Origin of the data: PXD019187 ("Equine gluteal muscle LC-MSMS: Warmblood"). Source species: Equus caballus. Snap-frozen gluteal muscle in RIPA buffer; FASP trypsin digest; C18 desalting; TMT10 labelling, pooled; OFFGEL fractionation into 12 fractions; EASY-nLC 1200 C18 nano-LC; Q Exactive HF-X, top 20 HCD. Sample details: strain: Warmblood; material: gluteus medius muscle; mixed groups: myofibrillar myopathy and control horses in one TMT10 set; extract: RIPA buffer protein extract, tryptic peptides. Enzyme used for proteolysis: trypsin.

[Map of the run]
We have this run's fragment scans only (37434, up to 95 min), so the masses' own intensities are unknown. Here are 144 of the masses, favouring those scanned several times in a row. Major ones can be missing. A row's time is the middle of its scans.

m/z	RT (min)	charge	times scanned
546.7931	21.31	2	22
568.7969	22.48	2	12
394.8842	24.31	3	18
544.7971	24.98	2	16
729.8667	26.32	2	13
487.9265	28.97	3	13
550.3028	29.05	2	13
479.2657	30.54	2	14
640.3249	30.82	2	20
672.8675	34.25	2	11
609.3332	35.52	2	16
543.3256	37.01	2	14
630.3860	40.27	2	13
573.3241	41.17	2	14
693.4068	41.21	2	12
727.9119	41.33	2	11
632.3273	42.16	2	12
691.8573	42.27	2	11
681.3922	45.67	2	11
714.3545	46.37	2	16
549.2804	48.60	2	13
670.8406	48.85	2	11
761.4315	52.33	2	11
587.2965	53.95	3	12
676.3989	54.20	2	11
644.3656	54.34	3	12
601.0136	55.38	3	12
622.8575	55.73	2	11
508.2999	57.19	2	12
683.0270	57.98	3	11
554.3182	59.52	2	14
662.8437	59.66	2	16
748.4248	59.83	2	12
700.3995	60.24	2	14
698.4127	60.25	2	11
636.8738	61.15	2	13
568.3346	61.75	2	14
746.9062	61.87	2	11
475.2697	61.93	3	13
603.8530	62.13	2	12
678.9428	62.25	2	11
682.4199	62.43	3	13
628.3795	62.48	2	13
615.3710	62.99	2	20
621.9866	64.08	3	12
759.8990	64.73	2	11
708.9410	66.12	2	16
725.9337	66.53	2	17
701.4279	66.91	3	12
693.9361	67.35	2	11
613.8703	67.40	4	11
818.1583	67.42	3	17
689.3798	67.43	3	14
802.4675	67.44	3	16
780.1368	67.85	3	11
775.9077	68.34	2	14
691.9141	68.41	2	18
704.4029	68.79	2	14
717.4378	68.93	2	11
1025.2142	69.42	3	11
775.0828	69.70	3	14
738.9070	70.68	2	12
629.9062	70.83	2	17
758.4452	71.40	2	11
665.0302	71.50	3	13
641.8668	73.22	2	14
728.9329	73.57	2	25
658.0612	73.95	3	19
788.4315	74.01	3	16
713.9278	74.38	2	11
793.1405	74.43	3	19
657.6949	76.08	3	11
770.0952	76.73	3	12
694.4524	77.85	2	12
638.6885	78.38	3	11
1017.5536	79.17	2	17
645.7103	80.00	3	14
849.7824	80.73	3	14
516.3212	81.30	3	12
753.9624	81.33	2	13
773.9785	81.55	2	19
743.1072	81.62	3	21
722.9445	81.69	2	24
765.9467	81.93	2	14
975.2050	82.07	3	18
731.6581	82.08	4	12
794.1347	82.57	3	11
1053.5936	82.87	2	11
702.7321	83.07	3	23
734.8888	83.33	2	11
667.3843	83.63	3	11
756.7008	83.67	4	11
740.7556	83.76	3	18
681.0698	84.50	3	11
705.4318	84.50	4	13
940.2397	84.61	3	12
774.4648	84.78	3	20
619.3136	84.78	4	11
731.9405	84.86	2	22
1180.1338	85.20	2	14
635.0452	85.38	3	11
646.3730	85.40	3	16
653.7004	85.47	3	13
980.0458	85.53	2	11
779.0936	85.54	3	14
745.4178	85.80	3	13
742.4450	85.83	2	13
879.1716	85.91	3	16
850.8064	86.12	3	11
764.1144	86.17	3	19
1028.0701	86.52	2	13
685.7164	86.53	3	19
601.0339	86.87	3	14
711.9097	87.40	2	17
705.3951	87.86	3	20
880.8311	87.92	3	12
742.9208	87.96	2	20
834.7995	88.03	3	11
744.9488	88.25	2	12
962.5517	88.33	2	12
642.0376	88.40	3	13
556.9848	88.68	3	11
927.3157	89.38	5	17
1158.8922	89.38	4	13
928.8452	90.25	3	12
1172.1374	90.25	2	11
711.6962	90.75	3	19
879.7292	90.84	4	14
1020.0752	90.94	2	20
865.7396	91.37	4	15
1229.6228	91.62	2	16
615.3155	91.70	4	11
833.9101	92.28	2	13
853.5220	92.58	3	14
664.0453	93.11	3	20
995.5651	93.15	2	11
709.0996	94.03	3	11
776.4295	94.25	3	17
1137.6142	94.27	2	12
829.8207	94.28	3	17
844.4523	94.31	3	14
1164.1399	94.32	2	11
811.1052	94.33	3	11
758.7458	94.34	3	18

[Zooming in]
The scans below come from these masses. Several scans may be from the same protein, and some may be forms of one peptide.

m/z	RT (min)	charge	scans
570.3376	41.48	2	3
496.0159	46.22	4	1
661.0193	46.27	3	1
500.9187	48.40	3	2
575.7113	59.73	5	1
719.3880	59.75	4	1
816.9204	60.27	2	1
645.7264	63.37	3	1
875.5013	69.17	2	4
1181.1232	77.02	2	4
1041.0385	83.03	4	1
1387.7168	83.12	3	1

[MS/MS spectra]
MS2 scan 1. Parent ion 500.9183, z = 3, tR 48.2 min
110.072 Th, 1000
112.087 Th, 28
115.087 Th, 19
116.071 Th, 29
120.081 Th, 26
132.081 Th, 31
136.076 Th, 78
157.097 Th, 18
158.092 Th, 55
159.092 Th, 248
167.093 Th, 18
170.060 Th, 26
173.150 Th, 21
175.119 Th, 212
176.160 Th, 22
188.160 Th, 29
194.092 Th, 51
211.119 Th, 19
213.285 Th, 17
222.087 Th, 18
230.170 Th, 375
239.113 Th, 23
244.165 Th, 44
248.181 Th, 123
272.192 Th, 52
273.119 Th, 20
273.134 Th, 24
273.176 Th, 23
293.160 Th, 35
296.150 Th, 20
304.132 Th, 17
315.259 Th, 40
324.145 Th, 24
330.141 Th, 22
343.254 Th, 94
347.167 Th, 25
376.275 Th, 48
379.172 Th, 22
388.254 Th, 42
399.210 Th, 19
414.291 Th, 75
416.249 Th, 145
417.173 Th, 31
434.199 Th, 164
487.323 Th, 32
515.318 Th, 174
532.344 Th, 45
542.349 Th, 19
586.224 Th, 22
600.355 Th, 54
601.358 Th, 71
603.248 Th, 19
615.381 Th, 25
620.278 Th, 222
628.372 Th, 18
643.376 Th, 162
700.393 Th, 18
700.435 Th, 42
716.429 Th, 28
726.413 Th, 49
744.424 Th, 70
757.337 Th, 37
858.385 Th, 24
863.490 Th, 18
Leading candidate: (tmt)-WVQTHWSGDR
Assignment confidence: 0.99
Source protein: Myomesin-1 (MYOM1, A0A9L0SLX0)
Fragment assignments: 110.072 = immonium H | 112.087 = immonium R-NH3 | 158.092 = y1-NH3 | 159.092 = immonium W | 175.119 = y1 | 211.119 = int TH-CO | 230.170 = tag ion | 239.113 = int TH | 273.119 = y2-NH3 | 296.150 = int HW-CO | 324.145 = int HW | 330.141 = y3-NH3 | 347.167 = y3 | 379.172 = y6++ | 388.254 = a1 | 416.249 = b1 | 417.173 = y4-NH3 | 434.199 = y4 | 487.323 = a2 | 515.318 = b2 | 603.248 = y5-NH3 | 615.381 = a3 | 620.278 = y5 | 643.376 = b3 | 716.429 = a4 | 726.413 = b4-H2O | 744.424 = b4 | 757.337 = y6 | 858.385 = y7

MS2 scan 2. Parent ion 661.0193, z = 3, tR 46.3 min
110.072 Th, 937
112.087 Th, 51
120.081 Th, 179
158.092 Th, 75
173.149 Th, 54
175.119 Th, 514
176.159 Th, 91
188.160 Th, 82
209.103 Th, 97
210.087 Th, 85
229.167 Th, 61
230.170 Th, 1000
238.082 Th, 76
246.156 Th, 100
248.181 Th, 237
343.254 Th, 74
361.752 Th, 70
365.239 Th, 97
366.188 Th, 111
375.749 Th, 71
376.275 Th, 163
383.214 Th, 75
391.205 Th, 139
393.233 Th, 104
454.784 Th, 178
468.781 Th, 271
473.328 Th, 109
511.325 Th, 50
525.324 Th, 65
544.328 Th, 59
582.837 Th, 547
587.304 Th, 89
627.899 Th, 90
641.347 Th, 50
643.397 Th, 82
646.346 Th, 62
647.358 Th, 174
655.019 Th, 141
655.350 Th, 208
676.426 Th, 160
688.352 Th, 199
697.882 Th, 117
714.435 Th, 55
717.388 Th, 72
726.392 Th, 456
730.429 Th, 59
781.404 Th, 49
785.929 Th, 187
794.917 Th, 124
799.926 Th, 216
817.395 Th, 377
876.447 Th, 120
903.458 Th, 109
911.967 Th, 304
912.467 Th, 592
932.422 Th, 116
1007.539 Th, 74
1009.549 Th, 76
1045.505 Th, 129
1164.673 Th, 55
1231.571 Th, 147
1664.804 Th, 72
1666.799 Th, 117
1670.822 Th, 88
Leading candidate: (tmt)-YK(tmt)GELDETGFHAR
Assignment confidence: 0.99
Source protein: Myomesin-1 (MYOM1, A0A9L0SLX0)
Fragment assignments: 110.072 = immonium H | 112.087 = immonium R-NH3 | 120.081 = immonium F | 158.092 = y1-NH3 | 175.119 = y1 | 209.103 = int HA | 230.170 = tag ion | 246.156 = y2 | 365.239 = a1 | 366.188 = y3-NH3 | 375.749 = b2++ | 383.214 = y3 | 393.233 = b1 | 468.781 = b4++ | 525.324 = b5++ | 544.328 = int K(tmt)GE | 582.837 = b6++ | 587.304 = y5 | 647.358 = b7++ | 655.019 = p-H2O+++ | 655.350 = p-NH3+++ | 688.352 = y6 | 697.882 = b8++ | 717.388 = b9-H2O++ | 726.392 = b9++ | 794.917 = y12++ | 799.926 = b10++ | 817.395 = y7 | 932.422 = y8 | 1045.505 = y9 | 1164.673 = b6 | 1231.571 = y11

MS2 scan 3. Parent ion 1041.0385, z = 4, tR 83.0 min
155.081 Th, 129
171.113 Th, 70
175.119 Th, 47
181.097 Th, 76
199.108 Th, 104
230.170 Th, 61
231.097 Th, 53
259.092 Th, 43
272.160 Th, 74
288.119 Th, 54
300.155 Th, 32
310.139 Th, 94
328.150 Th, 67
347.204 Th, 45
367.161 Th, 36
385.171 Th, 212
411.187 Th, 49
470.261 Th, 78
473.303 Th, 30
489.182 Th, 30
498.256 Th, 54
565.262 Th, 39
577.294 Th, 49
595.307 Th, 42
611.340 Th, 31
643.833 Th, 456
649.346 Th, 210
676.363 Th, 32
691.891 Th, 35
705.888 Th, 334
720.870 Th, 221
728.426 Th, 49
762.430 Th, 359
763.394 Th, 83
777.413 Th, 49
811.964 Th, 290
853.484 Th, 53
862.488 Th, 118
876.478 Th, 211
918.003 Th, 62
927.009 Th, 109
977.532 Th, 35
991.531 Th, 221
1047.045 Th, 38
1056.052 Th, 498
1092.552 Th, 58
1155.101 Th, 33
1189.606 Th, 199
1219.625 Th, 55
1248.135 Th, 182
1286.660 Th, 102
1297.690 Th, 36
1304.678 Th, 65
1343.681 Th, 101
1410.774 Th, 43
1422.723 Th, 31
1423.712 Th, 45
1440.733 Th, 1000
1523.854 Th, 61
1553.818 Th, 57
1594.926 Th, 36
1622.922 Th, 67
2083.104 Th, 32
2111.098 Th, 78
Leading candidate: (tmt)-SRPSAPWTGQIIVTEEEPTEGIIPGPPTDLSVTEATR
Assignment confidence: 0.99
Source protein: Myomesin-1 (MYOM1, A0A9L0SLX0)
Fragment assignments: 155.081 = int PG | 171.113 = int GI | 175.119 = y1 | 181.097 = int PT-H2O | 199.108 = int PT | 230.170 = tag ion | 231.097 = int TE | 259.092 = int EE | 288.119 = int TEG | 300.155 = int EGI | 310.139 = int EPT-H2O | 328.150 = int EPT | 347.204 = y3 | 385.171 = int PTEG | 411.187 = int PPTD | 473.303 = b2 | 489.182 = int TEEE | 498.256 = int PTEGI | 565.262 = int PGPPTD | 577.294 = y5 | 595.307 = y11++ | 611.340 = int PTEGII | 643.833 = y12++ | 649.346 = b10++ | 676.363 = y6 | 705.888 = b11++ | 720.870 = y14++ | 728.426 = b5 | 762.430 = b12++ | 763.394 = y7 | 777.413 = y15++ | 811.964 = b13++ | 853.484 = b14-H2O++ | 862.488 = b14++ | 876.478 = y8 | 918.003 = b15-H2O++ | 927.009 = b15++ | 1047.045 = b17-H2O++ | 1056.052 = b17++ | 1092.552 = y10 | 1155.101 = b19++ | 1189.606 = y11 | 1219.625 = b20++ | 1248.135 = b21++ | 1286.660 = y12 | 1297.690 = b10 | 1304.678 = b22++ | 1343.681 = y13 | 1410.774 = b11 | 1422.723 = y14-H2O | 1423.712 = y14-NH3 | 1440.733 = y14 | 1523.854 = b12 | 1553.818 = y15 | 1594.926 = a13 | 1622.922 = b13 | 2083.104 = a17 | 2111.098 = b17

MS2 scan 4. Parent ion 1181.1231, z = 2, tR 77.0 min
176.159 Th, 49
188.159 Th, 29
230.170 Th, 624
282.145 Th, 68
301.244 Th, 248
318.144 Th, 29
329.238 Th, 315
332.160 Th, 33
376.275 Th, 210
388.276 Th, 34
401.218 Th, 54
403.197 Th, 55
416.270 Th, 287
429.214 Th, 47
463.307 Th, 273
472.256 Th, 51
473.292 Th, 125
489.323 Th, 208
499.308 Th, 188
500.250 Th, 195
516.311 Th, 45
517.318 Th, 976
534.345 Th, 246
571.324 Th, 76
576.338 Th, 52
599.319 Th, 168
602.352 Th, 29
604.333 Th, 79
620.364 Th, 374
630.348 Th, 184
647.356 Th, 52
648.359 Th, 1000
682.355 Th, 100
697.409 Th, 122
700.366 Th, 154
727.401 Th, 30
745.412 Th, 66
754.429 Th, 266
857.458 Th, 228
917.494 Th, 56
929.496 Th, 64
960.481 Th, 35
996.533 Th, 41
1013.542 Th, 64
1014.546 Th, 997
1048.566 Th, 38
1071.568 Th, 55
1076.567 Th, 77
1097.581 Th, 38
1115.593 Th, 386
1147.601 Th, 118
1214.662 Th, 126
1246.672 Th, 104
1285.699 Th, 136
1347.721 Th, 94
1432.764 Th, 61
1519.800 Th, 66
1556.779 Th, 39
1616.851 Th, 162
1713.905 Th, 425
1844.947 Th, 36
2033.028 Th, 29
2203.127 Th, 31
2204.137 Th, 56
Leading candidate: (tmt)-VSTMPPSFAVTPYGYASK(tmt)
Assignment confidence: 0.99
Source protein: Myomesin-1 (MYOM1, A0A9L0SLX0)
Fragment assignments: 230.170 = tag ion | 282.145 = int PPS | 301.244 = a1 | 318.144 = int PYG | 329.238 = b1 | 332.160 = int PSF | 376.275 = y1 | 388.276 = a2 | 403.197 = int PSFA | 416.270 = b2 | 429.214 = int PPSF | 463.307 = y2 | 489.323 = a3 | 499.308 = b3-H2O | 500.250 = int PPSFA | 517.318 = b3 | 534.345 = y3 | 599.319 = y9-NH3++ | 620.364 = a4 | 630.348 = b4-H2O | 648.359 = b4 | 697.409 = y4 | 727.401 = b5-H2O | 745.412 = b5 | 754.429 = y5 | 857.458 = y14++ | 917.494 = y6 | 929.496 = b7 | 996.533 = y7-H2O | 1014.546 = y7 | 1048.566 = a8 | 1076.567 = b8 | 1097.581 = y8-H2O | 1115.593 = y8 | 1147.601 = b9 | 1214.662 = y9 | 1246.672 = b10 | 1285.699 = y10 | 1347.721 = b11 | 1432.764 = y11 | 1519.800 = y12 | 1616.851 = y13 | 1713.905 = y14 | 1844.947 = y15 | 2033.028 = y17

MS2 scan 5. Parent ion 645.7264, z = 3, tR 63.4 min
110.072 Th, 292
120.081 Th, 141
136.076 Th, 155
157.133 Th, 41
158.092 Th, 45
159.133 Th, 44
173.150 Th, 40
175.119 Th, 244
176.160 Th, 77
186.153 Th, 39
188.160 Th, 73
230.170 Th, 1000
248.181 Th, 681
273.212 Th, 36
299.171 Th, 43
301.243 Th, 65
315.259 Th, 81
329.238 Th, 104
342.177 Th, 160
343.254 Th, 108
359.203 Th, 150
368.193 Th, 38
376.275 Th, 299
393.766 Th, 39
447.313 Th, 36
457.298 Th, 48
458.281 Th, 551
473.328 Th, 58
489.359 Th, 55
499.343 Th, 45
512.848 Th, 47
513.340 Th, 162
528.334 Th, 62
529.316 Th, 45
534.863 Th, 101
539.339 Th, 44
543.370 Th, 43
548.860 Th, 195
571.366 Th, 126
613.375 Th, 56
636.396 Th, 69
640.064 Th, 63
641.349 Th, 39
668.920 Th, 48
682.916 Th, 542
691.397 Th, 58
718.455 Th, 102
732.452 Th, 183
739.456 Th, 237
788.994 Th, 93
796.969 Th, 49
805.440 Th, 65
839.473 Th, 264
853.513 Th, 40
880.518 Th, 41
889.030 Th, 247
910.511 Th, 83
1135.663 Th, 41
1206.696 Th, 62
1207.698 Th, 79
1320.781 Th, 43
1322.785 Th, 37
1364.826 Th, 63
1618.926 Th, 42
Leading candidate: (tmt)-LDIPK(tmt)APGNVIPSR
Assignment confidence: 0.99
Source protein: Myomesin-1 (MYOM1, A0A9L0SLX0)
Fragment assignments: 158.092 = y1-NH3 | 175.119 = y1 | 230.170 = tag ion | 315.259 = a1 | 342.177 = y3-NH3 | 343.254 = b1 | 359.203 = y3 | 368.193 = int PGNV | 458.281 = b2 | 513.340 = b5++ | 543.370 = a3 | 548.860 = b6++ | 571.366 = b3 | 682.916 = b9++ | 732.452 = b10++ | 739.456 = y12++ | 788.994 = b11++ | 796.969 = y13++ | 839.473 = y8 | 910.511 = y9 | 1364.826 = b9

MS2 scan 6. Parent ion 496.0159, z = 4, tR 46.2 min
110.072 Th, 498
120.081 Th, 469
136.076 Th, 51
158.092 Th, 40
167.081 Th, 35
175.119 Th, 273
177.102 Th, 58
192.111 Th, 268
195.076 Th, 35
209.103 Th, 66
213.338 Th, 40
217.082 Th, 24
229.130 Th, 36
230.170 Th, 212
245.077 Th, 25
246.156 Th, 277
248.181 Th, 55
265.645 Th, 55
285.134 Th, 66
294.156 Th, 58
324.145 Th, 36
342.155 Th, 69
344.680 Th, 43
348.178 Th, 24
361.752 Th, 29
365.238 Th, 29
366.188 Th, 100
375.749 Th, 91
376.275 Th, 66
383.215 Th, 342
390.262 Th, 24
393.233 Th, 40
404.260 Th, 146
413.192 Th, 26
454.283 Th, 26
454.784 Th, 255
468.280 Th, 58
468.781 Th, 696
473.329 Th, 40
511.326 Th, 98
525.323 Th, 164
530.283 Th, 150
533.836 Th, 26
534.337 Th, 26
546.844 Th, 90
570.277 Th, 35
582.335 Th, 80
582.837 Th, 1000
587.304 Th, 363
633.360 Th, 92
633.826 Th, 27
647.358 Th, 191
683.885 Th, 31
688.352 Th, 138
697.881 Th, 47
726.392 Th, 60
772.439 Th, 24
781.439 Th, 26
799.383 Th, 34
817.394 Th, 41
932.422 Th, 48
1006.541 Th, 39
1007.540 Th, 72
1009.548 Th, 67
Same neutral mass as scan 2, in a different charge state and at about the same time. The peaks in common include that scan's b9++, y1, y2, y3, y5, y6, y7 and y8.
Leading candidate: (tmt)-YK(tmt)GELDETGFHAR
Assignment confidence: 0.99
Source protein: Myomesin-1 (MYOM1, A0A9L0SLX0)
Fragment assignments: 110.072 = immonium H | 120.081 = immonium F | 136.076 = immonium Y | 158.092 = y1-NH3 | 175.119 = y1 | 192.111 = y3++ | 209.103 = int HA | 217.082 = int DE-CO | 229.130 = y2-NH3 | 230.170 = tag ion | 245.077 = int DE | 246.156 = y2 | 265.645 = y4++ | 285.134 = int FH | 294.156 = y5++ | 342.155 = int GFH | 344.680 = y6++ | 365.238 = a1 | 366.188 = y3-NH3 | 375.749 = b2++ | 383.215 = y3 | 393.233 = b1 | 404.260 = b3++ | 413.192 = int GFHA | 468.781 = b4++ | 525.323 = b5++ | 530.283 = y4 | 570.277 = y5-NH3 | 582.837 = b6++ | 587.304 = y5 | 647.358 = b7++ | 688.352 = y6 | 697.881 = b8++ | 726.392 = b9++ | 799.383 = y7-H2O | 817.394 = y7 | 932.422 = y8

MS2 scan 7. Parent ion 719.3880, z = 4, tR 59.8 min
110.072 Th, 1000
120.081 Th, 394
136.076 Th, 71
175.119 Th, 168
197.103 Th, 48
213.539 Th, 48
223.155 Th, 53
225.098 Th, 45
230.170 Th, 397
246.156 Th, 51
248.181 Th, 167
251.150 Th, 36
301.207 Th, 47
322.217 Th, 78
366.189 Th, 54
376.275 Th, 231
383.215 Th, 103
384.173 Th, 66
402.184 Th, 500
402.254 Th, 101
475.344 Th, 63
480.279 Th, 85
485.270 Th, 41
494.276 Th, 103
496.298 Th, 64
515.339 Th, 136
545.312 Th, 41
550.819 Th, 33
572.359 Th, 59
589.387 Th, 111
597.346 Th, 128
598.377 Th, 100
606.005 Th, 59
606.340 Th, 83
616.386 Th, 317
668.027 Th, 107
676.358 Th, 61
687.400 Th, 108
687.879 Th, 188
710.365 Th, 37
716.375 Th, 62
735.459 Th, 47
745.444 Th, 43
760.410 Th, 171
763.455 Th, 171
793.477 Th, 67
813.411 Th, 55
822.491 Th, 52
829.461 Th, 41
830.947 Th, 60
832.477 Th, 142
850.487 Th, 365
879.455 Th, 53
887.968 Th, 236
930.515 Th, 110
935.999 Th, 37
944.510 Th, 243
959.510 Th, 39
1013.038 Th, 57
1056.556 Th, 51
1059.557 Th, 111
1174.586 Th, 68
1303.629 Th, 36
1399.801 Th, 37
Leading candidate: (tmt)-ATLTFSHLNK(tmt)EDEGLYTIHAR
Assignment confidence: 0.99
Source protein: Myomesin-1 (MYOM1, A0A9L0SLX0)
Fragment assignments: 110.072 = immonium H | 120.081 = immonium F | 136.076 = immonium Y | 175.119 = y1 | 197.103 = int SH-CO | 223.155 = int HL-CO | 225.098 = int SH | 230.170 = tag ion | 246.156 = y2 | 251.150 = int HL | 301.207 = b1 | 366.189 = y3-NH3 | 383.215 = y3 | 402.254 = b2 | 485.270 = b7-H2O++ | 494.276 = b7++ | 496.298 = y4 | 515.339 = b3 | 550.819 = b8++ | 597.346 = y5 | 598.377 = b4-H2O | 606.005 = b12+++ | 606.340 = b12+++ 13C | 616.386 = b4 | 668.027 = b14+++ | 716.375 = int NK(tmt)ED | 735.459 = a5 | 745.444 = b5-H2O | 760.410 = y6 | 763.455 = b5 | 822.491 = a6 | 830.947 = y12++ | 832.477 = b6-H2O | 850.487 = b6 | 879.455 = y13-NH3++ | 887.968 = y13++ | 930.515 = y8 | 935.999 = y14-NH3++ | 944.510 = y14++ | 1013.038 = y15++ | 1056.556 = y16++ | 1059.557 = y9 | 1174.586 = y10 | 1303.629 = y11

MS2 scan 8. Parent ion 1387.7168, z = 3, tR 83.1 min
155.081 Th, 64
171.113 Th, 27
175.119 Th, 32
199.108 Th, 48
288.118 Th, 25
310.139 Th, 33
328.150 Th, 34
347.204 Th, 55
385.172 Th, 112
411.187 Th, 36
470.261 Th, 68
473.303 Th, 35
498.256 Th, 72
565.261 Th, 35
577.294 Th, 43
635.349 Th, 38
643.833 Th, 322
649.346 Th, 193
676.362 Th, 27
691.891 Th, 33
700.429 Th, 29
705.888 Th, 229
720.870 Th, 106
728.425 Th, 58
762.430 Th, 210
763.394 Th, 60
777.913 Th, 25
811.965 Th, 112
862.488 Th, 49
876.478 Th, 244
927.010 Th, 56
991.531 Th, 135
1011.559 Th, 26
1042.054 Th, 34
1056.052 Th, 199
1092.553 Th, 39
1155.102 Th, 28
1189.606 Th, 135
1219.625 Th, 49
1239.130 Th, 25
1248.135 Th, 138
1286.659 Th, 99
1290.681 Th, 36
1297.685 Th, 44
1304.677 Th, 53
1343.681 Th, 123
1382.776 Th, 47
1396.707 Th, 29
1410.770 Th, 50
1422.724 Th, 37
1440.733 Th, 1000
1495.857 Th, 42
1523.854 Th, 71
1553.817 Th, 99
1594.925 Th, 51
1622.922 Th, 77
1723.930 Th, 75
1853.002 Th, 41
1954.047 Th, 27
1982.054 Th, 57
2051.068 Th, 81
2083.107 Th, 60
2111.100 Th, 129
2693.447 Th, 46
The same neutral mass as scan 3, in a different charge state and at about the same time. Shared peaks include that scan's y10, y11, y12, y12++, y13, y14, y14++ and y15.
Leading candidate: (tmt)-SRPSAPWTGQIIVTEEEPTEGIIPGPPTDLSVTEATR
Assignment confidence: 0.99
Source protein: Myomesin-1 (MYOM1, A0A9L0SLX0)
Fragment assignments: 155.081 = int PG | 171.113 = int GI | 175.119 = y1 | 199.108 = int PT | 288.118 = int TEG | 310.139 = int EPT-H2O | 328.150 = int EPT | 347.204 = y3 | 385.172 = int PTEG | 411.187 = int PPTD | 473.303 = b2 | 498.256 = int PTEGI | 565.261 = int PGPPTD | 577.294 = y5 | 643.833 = y12++ | 649.346 = b10++ | 676.362 = y6 | 700.429 = a5 | 705.888 = b11++ | 720.870 = y14++ | 728.425 = b5 | 762.430 = b12++ | 763.394 = y7 | 811.965 = b13++ | 862.488 = b14++ | 876.478 = y8 | 927.010 = b15++ | 1011.559 = b7 | 1056.052 = b17++ | 1092.553 = y10 | 1155.102 = b19++ | 1189.606 = y11 | 1219.625 = b20++ | 1239.130 = b21-H2O++ | 1248.135 = b21++ | 1286.659 = y12 | 1297.685 = b10 | 1304.677 = b22++ | 1343.681 = y13 | 1382.776 = a11 | 1410.770 = b11 | 1422.724 = y14-H2O | 1440.733 = y14 | 1495.857 = a12 | 1523.854 = b12 | 1553.817 = y15 | 1594.925 = a13 | 1622.922 = b13 | 1853.002 = b15 | 1954.047 = a16 | 1982.054 = b16 | 2051.068 = y20 | 2083.107 = a17 | 2111.100 = b17

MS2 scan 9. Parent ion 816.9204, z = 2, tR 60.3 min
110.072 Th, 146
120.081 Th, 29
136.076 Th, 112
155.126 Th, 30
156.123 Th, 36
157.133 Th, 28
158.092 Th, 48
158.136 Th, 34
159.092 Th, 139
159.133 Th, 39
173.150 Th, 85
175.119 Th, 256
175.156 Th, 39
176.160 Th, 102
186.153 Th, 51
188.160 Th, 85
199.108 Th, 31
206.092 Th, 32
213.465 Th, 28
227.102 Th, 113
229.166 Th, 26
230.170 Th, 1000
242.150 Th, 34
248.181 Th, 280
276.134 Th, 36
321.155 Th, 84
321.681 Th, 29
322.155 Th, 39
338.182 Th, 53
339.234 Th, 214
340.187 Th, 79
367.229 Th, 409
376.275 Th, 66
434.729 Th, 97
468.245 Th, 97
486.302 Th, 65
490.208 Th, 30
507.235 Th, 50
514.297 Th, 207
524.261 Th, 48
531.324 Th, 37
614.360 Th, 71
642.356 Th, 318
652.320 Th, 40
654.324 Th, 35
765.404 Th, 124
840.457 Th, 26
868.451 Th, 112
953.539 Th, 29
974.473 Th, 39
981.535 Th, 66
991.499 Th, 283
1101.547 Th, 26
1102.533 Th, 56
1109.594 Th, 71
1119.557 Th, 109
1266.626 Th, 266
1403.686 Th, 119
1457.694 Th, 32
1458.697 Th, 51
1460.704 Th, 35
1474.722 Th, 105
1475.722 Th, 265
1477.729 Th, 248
Leading candidate: (tmt)-HFQPEIQWYR
Assignment confidence: 0.99
Source protein: Myomesin-1 (MYOM1, A0A9L0SLX0)
Fragment assignments: 110.072 = immonium H | 120.081 = immonium F | 136.076 = immonium Y | 158.092 = y1-NH3 | 159.092 = immonium W | 175.119 = y1 | 199.108 = int PE-CO | 227.102 = int PE | 230.170 = tag ion | 242.150 = int IQ | 276.134 = int FQ | 321.155 = y2-NH3 | 322.155 = y2-NH3 13C | 338.182 = y2 | 339.234 = a1 | 340.187 = int PEI | 367.229 = b1 | 434.729 = b5++ | 468.245 = int QPEI | 486.302 = a2 | 507.235 = y3-NH3 | 514.297 = b2 | 524.261 = y3 | 614.360 = a3 | 642.356 = b3 | 652.320 = y4 | 654.324 = int PEIQW | 765.404 = y5 | 840.457 = a5 | 868.451 = b5 | 953.539 = a6 | 974.473 = y7-NH3 | 981.535 = b6 | 991.499 = y7 | 1101.547 = y8-H2O | 1102.533 = y8-NH3 | 1109.594 = b7 | 1119.557 = y8 | 1266.626 = y9

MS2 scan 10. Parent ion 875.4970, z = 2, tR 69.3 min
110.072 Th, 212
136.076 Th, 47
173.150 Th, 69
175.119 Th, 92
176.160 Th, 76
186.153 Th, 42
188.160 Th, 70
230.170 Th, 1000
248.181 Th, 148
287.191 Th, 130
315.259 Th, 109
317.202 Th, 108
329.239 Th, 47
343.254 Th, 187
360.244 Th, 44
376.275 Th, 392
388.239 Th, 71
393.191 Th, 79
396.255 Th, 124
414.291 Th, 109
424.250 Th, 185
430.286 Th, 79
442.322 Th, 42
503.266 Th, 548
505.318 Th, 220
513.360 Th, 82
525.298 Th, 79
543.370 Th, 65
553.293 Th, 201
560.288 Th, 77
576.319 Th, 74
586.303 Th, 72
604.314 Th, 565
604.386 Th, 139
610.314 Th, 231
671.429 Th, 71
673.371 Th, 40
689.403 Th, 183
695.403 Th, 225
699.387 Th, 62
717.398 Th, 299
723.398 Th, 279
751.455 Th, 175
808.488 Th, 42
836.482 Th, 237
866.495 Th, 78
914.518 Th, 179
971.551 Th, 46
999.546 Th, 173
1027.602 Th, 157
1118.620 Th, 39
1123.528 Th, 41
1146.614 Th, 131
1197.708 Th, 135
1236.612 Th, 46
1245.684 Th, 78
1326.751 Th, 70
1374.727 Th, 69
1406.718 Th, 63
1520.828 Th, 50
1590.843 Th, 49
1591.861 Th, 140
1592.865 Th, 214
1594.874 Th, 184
Leading candidate: (tmt)-GHEGILYFVEK(tmt)
Assignment confidence: 0.99
Source protein: Myomesin-1 (MYOM1, A0A9L0SLX0)
Fragment assignments: 110.072 = immonium H | 136.076 = immonium Y | 230.170 = tag ion | 287.191 = b1 | 376.275 = y1 | 396.255 = a2 | 424.250 = b2 | 505.318 = y2 | 525.298 = a3 | 553.293 = b3 | 604.386 = y3 | 610.314 = b4 | 695.403 = a5 | 723.398 = b5 | 751.455 = y4 | 808.488 = a6 | 836.482 = b6 | 866.495 = p-H2O++ | 914.518 = y5 | 971.551 = a7 | 999.546 = b7 | 1027.602 = y6 | 1118.620 = a8 | 1146.614 = b8 | 1197.708 = y8 | 1245.684 = b9 | 1326.751 = y9 | 1374.727 = b10

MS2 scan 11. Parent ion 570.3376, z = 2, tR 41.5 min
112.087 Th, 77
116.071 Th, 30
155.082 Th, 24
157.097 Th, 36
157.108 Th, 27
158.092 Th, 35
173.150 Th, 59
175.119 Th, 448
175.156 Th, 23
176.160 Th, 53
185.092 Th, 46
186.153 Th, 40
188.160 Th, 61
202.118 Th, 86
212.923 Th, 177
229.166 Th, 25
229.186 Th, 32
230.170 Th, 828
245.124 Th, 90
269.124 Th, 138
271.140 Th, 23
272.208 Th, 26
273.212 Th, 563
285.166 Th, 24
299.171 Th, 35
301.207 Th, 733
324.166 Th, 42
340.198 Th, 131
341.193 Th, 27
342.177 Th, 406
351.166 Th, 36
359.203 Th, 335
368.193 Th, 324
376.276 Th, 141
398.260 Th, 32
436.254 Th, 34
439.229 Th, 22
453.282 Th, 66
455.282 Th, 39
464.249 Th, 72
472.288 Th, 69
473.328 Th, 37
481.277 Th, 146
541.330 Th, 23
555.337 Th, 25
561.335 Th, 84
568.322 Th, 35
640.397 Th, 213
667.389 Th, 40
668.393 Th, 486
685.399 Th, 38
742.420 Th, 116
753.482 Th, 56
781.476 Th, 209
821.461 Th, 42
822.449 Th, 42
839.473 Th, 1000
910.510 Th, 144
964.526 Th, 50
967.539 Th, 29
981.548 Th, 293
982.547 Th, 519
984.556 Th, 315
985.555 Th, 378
Relative to scan 5, this peptide measures about 795.50 Da lighter. Recurring here: scan 5's y1, y3 and y8.
Leading candidate: (tmt)-APGNVIPSR
Assignment confidence: 0.99
Source protein: Myomesin-1 (MYOM1, A0A9L0SLX0)
Fragment assignments: 112.087 = immonium R-NH3 | 155.082 = int PG | 157.097 = int PS-CO | 157.108 = y1-H2O | 158.092 = y1-NH3 | 175.119 = y1 | 185.092 = int PS | 230.170 = tag ion | 245.124 = y2-NH3 | 269.124 = int PGN | 271.140 = int GNV | 273.212 = a1 | 301.207 = b1 | 341.193 = y3-H2O | 342.177 = y3-NH3 | 359.203 = y3 | 368.193 = int PGNV | 398.260 = b2 | 455.282 = b3 | 472.288 = y4 | 481.277 = int PGNVI | 561.335 = p-H2O++ | 640.397 = a5 | 667.389 = y6-H2O | 668.393 = b5 | 685.399 = y6 | 742.420 = y7 | 753.482 = a6 | 781.476 = b6 | 821.461 = y8-H2O | 822.449 = y8-NH3 | 839.473 = y8

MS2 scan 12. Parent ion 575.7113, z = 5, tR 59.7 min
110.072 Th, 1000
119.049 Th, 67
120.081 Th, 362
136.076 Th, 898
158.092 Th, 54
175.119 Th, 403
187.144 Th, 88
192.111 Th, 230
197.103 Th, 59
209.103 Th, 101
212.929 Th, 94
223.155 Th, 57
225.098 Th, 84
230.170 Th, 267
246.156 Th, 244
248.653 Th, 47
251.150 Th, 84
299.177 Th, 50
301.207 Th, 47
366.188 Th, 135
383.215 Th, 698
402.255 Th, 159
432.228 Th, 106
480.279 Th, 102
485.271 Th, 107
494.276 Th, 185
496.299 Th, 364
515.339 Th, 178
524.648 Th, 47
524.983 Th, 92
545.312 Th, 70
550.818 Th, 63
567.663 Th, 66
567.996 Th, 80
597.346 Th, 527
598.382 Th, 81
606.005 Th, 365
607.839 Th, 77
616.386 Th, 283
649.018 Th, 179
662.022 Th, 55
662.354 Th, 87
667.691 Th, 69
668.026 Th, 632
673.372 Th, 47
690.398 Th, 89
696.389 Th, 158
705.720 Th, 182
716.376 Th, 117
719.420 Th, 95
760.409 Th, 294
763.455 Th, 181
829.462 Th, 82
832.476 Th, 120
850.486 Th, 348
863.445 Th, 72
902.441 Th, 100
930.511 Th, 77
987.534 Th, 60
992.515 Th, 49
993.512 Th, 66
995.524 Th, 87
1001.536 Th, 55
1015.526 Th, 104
Same neutral mass as scan 7, in a different charge state and at about the same time. Recurring here: that scan's b14+++, y1, y2, y3, y4, y5, y6 and y8.
Leading candidate: (tmt)-ATLTFSHLNK(tmt)EDEGLYTIHAR
Assignment confidence: 0.99
Source protein: Myomesin-1 (MYOM1, A0A9L0SLX0)
Fragment assignments: 110.072 = immonium H | 120.081 = immonium F | 136.076 = immonium Y | 158.092 = y1-NH3 | 175.119 = y1 | 192.111 = y3++ | 197.103 = int SH-CO | 209.103 = int HA | 223.155 = int HL-CO | 225.098 = int SH | 230.170 = tag ion | 246.156 = y2 | 248.653 = y4++ | 251.150 = int HL | 299.177 = y5++ | 301.207 = b1 | 366.188 = y3-NH3 | 383.215 = y3 | 402.255 = b2 | 485.271 = b7-H2O++ | 494.276 = b7++ | 496.299 = y4 | 515.339 = b3 | 524.648 = b10+++ | 550.818 = b8++ | 567.663 = b11+++ | 567.996 = b11+++ 13C | 597.346 = y5 | 606.005 = b12+++ | 607.839 = b9++ | 616.386 = b4 | 649.018 = b13+++ | 668.026 = b14+++ | 705.720 = b15+++ | 716.376 = int NK(tmt)ED | 760.409 = y6 | 763.455 = b5 | 832.476 = b6-H2O | 850.486 = b6 | 930.511 = y8 | 1001.536 = b14++

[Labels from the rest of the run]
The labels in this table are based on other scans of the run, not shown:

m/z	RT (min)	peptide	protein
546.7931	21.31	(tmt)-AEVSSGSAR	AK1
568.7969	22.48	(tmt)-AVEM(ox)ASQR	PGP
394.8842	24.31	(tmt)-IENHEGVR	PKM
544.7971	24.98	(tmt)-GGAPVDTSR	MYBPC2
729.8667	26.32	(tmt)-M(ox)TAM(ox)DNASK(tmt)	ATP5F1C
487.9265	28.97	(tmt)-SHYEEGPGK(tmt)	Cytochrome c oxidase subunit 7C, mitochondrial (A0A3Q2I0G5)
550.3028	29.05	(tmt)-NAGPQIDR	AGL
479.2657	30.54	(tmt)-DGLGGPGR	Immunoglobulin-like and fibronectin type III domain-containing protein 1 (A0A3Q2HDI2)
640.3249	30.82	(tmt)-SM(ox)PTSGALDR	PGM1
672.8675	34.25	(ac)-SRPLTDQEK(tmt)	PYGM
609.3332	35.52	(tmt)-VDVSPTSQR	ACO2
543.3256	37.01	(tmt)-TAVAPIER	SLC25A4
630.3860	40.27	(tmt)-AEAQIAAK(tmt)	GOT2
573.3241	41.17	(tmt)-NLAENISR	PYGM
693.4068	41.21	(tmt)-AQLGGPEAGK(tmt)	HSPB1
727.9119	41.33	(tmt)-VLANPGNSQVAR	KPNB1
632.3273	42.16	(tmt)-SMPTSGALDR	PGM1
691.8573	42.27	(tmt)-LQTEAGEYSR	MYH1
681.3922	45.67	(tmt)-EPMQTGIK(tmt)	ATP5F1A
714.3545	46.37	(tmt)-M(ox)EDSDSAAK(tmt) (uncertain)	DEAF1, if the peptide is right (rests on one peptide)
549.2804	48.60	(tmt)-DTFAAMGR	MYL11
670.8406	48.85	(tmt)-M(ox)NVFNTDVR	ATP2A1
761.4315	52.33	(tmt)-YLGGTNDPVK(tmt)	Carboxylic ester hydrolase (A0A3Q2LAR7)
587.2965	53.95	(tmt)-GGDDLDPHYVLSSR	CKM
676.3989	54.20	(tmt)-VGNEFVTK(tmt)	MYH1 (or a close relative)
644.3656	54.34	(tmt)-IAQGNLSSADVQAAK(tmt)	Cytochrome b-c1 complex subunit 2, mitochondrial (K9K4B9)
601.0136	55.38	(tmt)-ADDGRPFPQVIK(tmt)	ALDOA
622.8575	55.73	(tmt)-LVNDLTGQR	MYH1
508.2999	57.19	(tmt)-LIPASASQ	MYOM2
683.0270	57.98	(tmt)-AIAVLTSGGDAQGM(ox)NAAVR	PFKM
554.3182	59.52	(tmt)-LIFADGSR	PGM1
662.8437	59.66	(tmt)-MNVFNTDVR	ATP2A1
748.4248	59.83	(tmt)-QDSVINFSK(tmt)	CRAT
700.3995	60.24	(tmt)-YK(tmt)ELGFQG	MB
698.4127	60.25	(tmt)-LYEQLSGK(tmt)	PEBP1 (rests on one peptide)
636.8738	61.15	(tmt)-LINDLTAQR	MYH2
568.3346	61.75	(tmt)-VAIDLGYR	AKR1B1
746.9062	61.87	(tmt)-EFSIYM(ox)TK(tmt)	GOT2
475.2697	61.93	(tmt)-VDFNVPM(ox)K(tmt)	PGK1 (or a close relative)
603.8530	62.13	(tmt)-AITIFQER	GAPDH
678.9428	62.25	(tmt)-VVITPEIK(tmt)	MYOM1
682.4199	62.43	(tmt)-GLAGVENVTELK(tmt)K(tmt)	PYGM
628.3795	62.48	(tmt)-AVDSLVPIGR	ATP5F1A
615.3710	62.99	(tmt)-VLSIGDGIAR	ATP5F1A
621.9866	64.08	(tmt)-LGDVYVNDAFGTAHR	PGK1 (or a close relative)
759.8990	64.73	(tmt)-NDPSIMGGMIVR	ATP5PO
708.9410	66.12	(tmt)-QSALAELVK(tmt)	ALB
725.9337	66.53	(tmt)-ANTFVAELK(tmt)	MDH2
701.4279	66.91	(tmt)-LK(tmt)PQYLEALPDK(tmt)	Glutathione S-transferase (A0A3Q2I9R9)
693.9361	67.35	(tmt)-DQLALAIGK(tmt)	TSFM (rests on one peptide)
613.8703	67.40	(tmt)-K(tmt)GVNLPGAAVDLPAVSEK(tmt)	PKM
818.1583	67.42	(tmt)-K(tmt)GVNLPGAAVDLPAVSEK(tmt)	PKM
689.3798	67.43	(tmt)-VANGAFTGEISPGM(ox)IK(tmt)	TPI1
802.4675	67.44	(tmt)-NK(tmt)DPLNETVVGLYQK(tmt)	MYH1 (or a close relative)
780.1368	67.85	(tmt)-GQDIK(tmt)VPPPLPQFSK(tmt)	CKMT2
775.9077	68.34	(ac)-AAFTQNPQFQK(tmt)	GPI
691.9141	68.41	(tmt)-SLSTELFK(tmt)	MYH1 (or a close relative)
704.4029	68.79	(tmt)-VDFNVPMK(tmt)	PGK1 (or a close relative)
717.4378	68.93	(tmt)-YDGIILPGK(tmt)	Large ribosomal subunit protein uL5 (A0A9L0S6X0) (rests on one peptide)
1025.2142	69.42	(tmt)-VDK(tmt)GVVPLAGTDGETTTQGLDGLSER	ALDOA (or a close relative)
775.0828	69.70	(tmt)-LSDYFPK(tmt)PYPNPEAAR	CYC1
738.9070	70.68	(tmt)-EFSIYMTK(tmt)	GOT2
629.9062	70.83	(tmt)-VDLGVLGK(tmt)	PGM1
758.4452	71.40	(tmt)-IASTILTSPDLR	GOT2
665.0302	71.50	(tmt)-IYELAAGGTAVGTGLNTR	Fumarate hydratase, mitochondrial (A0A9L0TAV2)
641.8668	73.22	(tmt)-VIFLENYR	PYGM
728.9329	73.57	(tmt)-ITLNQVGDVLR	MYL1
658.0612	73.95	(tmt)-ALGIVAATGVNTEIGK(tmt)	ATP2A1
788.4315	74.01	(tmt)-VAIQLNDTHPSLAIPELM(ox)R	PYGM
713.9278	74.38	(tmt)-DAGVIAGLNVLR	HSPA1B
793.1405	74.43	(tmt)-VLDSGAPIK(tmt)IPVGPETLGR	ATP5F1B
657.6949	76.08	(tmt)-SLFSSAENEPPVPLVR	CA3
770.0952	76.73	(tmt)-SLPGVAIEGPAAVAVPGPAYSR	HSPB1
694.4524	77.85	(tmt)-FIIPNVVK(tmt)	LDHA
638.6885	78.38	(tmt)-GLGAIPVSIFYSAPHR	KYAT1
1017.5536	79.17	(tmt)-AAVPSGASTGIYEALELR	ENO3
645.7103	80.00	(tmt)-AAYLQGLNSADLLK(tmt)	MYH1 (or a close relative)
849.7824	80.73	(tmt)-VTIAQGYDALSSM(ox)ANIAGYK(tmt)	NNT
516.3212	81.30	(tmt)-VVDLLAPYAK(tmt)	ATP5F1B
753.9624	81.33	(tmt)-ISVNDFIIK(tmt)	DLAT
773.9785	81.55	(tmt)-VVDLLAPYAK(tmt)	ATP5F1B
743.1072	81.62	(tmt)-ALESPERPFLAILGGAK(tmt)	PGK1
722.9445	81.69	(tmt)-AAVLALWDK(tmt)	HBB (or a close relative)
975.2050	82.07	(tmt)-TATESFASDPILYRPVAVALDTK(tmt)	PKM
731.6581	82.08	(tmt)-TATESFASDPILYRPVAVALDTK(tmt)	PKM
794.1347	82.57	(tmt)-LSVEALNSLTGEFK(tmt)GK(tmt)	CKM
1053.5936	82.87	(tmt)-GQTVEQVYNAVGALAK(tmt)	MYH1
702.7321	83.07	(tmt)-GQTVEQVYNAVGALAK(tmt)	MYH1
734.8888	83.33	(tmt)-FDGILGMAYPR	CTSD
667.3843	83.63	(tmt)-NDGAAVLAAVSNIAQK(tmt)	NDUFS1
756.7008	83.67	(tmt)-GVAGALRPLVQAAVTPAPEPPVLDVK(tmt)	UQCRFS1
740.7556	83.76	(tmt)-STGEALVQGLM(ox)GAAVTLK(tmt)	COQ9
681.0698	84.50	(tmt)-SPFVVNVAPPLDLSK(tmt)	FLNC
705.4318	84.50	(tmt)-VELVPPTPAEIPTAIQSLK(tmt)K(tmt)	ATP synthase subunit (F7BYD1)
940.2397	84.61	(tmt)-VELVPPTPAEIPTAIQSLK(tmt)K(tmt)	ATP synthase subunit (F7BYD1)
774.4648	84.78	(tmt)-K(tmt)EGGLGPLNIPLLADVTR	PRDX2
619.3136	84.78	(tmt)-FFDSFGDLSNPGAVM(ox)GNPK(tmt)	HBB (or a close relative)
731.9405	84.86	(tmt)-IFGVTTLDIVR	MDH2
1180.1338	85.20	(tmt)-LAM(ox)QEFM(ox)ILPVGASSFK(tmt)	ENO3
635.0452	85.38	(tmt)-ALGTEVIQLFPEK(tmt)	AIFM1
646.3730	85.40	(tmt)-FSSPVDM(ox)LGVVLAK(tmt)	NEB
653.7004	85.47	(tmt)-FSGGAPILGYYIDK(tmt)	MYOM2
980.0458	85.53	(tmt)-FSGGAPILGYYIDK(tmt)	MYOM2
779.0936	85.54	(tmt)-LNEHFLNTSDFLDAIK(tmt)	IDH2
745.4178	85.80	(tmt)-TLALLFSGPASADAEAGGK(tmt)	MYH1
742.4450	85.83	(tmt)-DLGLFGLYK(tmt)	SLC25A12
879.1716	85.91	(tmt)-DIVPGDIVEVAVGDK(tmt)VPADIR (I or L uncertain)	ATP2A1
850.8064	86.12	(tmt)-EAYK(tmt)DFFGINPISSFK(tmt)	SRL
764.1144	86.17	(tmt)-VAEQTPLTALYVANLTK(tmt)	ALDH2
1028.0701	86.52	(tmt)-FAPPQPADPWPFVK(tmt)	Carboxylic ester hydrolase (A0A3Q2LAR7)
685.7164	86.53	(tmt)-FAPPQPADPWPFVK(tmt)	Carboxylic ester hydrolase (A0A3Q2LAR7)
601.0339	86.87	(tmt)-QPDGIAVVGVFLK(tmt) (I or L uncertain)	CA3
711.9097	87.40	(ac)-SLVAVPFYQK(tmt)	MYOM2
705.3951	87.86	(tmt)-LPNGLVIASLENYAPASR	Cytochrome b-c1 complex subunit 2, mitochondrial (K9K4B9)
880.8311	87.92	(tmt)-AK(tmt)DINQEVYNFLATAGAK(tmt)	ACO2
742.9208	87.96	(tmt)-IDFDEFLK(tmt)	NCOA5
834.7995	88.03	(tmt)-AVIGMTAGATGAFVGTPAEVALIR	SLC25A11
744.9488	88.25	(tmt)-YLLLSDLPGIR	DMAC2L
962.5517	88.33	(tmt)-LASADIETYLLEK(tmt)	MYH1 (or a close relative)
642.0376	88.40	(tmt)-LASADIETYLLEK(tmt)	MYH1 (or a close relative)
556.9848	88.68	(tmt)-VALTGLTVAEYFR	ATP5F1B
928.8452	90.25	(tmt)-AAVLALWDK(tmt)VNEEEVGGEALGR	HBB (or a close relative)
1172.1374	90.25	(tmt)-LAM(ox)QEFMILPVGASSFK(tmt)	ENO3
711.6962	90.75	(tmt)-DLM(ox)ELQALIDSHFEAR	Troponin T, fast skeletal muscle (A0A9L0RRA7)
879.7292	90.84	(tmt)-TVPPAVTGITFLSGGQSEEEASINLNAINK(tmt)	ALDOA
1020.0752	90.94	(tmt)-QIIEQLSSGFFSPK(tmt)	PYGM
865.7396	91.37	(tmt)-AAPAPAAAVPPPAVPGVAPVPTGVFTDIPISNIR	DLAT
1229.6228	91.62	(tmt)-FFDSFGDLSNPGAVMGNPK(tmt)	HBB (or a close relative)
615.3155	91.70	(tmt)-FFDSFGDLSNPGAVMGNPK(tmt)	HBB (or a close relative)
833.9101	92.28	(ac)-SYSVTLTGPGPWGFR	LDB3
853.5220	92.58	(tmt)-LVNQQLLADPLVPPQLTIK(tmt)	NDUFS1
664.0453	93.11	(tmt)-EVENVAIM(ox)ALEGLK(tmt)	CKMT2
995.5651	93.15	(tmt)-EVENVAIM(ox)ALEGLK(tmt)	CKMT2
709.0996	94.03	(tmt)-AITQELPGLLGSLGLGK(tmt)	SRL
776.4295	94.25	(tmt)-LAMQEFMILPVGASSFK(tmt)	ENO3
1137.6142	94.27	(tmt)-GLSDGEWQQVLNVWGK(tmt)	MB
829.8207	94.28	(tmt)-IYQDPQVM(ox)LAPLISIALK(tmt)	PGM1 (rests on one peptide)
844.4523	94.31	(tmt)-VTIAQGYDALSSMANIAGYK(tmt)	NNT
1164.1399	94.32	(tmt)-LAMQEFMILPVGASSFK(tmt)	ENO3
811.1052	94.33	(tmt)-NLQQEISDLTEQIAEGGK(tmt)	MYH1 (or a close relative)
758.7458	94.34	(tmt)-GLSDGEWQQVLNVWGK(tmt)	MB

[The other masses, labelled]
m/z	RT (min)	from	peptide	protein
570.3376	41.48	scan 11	(tmt)-APGNVIPSR	MYOM1
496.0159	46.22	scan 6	(tmt)-YK(tmt)GELDETGFHAR	MYOM1
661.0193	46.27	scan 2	(tmt)-YK(tmt)GELDETGFHAR	MYOM1
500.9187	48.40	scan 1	(tmt)-WVQTHWSGDR	MYOM1
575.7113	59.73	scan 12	(tmt)-ATLTFSHLNK(tmt)EDEGLYTIHAR	MYOM1
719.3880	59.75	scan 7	(tmt)-ATLTFSHLNK(tmt)EDEGLYTIHAR	MYOM1
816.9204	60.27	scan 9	(tmt)-HFQPEIQWYR	MYOM1
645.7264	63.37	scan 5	(tmt)-LDIPK(tmt)APGNVIPSR	MYOM1
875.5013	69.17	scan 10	(tmt)-GHEGILYFVEK(tmt)	MYOM1
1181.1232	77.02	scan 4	(tmt)-VSTMPPSFAVTPYGYASK(tmt)	MYOM1
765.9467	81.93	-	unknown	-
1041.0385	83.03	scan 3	(tmt)-SRPSAPWTGQIIVTEEEPTEGIIPGPPTDLSVTEATR	MYOM1
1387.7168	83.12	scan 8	(tmt)-SRPSAPWTGQIIVTEEEPTEGIIPGPPTDLSVTEATR	MYOM1
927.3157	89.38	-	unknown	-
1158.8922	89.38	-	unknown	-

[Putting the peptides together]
- Scans 1, 2, 3, 4, 5, 6, 7, 8, 9, 10, 11 and 12: 9 peptides of Myomesin-1 (MYOM1, A0A9L0SLX0). These scans cover residues 381-411, 445-454, 464-494, 624-660, 674-684 and 745-758 of its 1693 residues.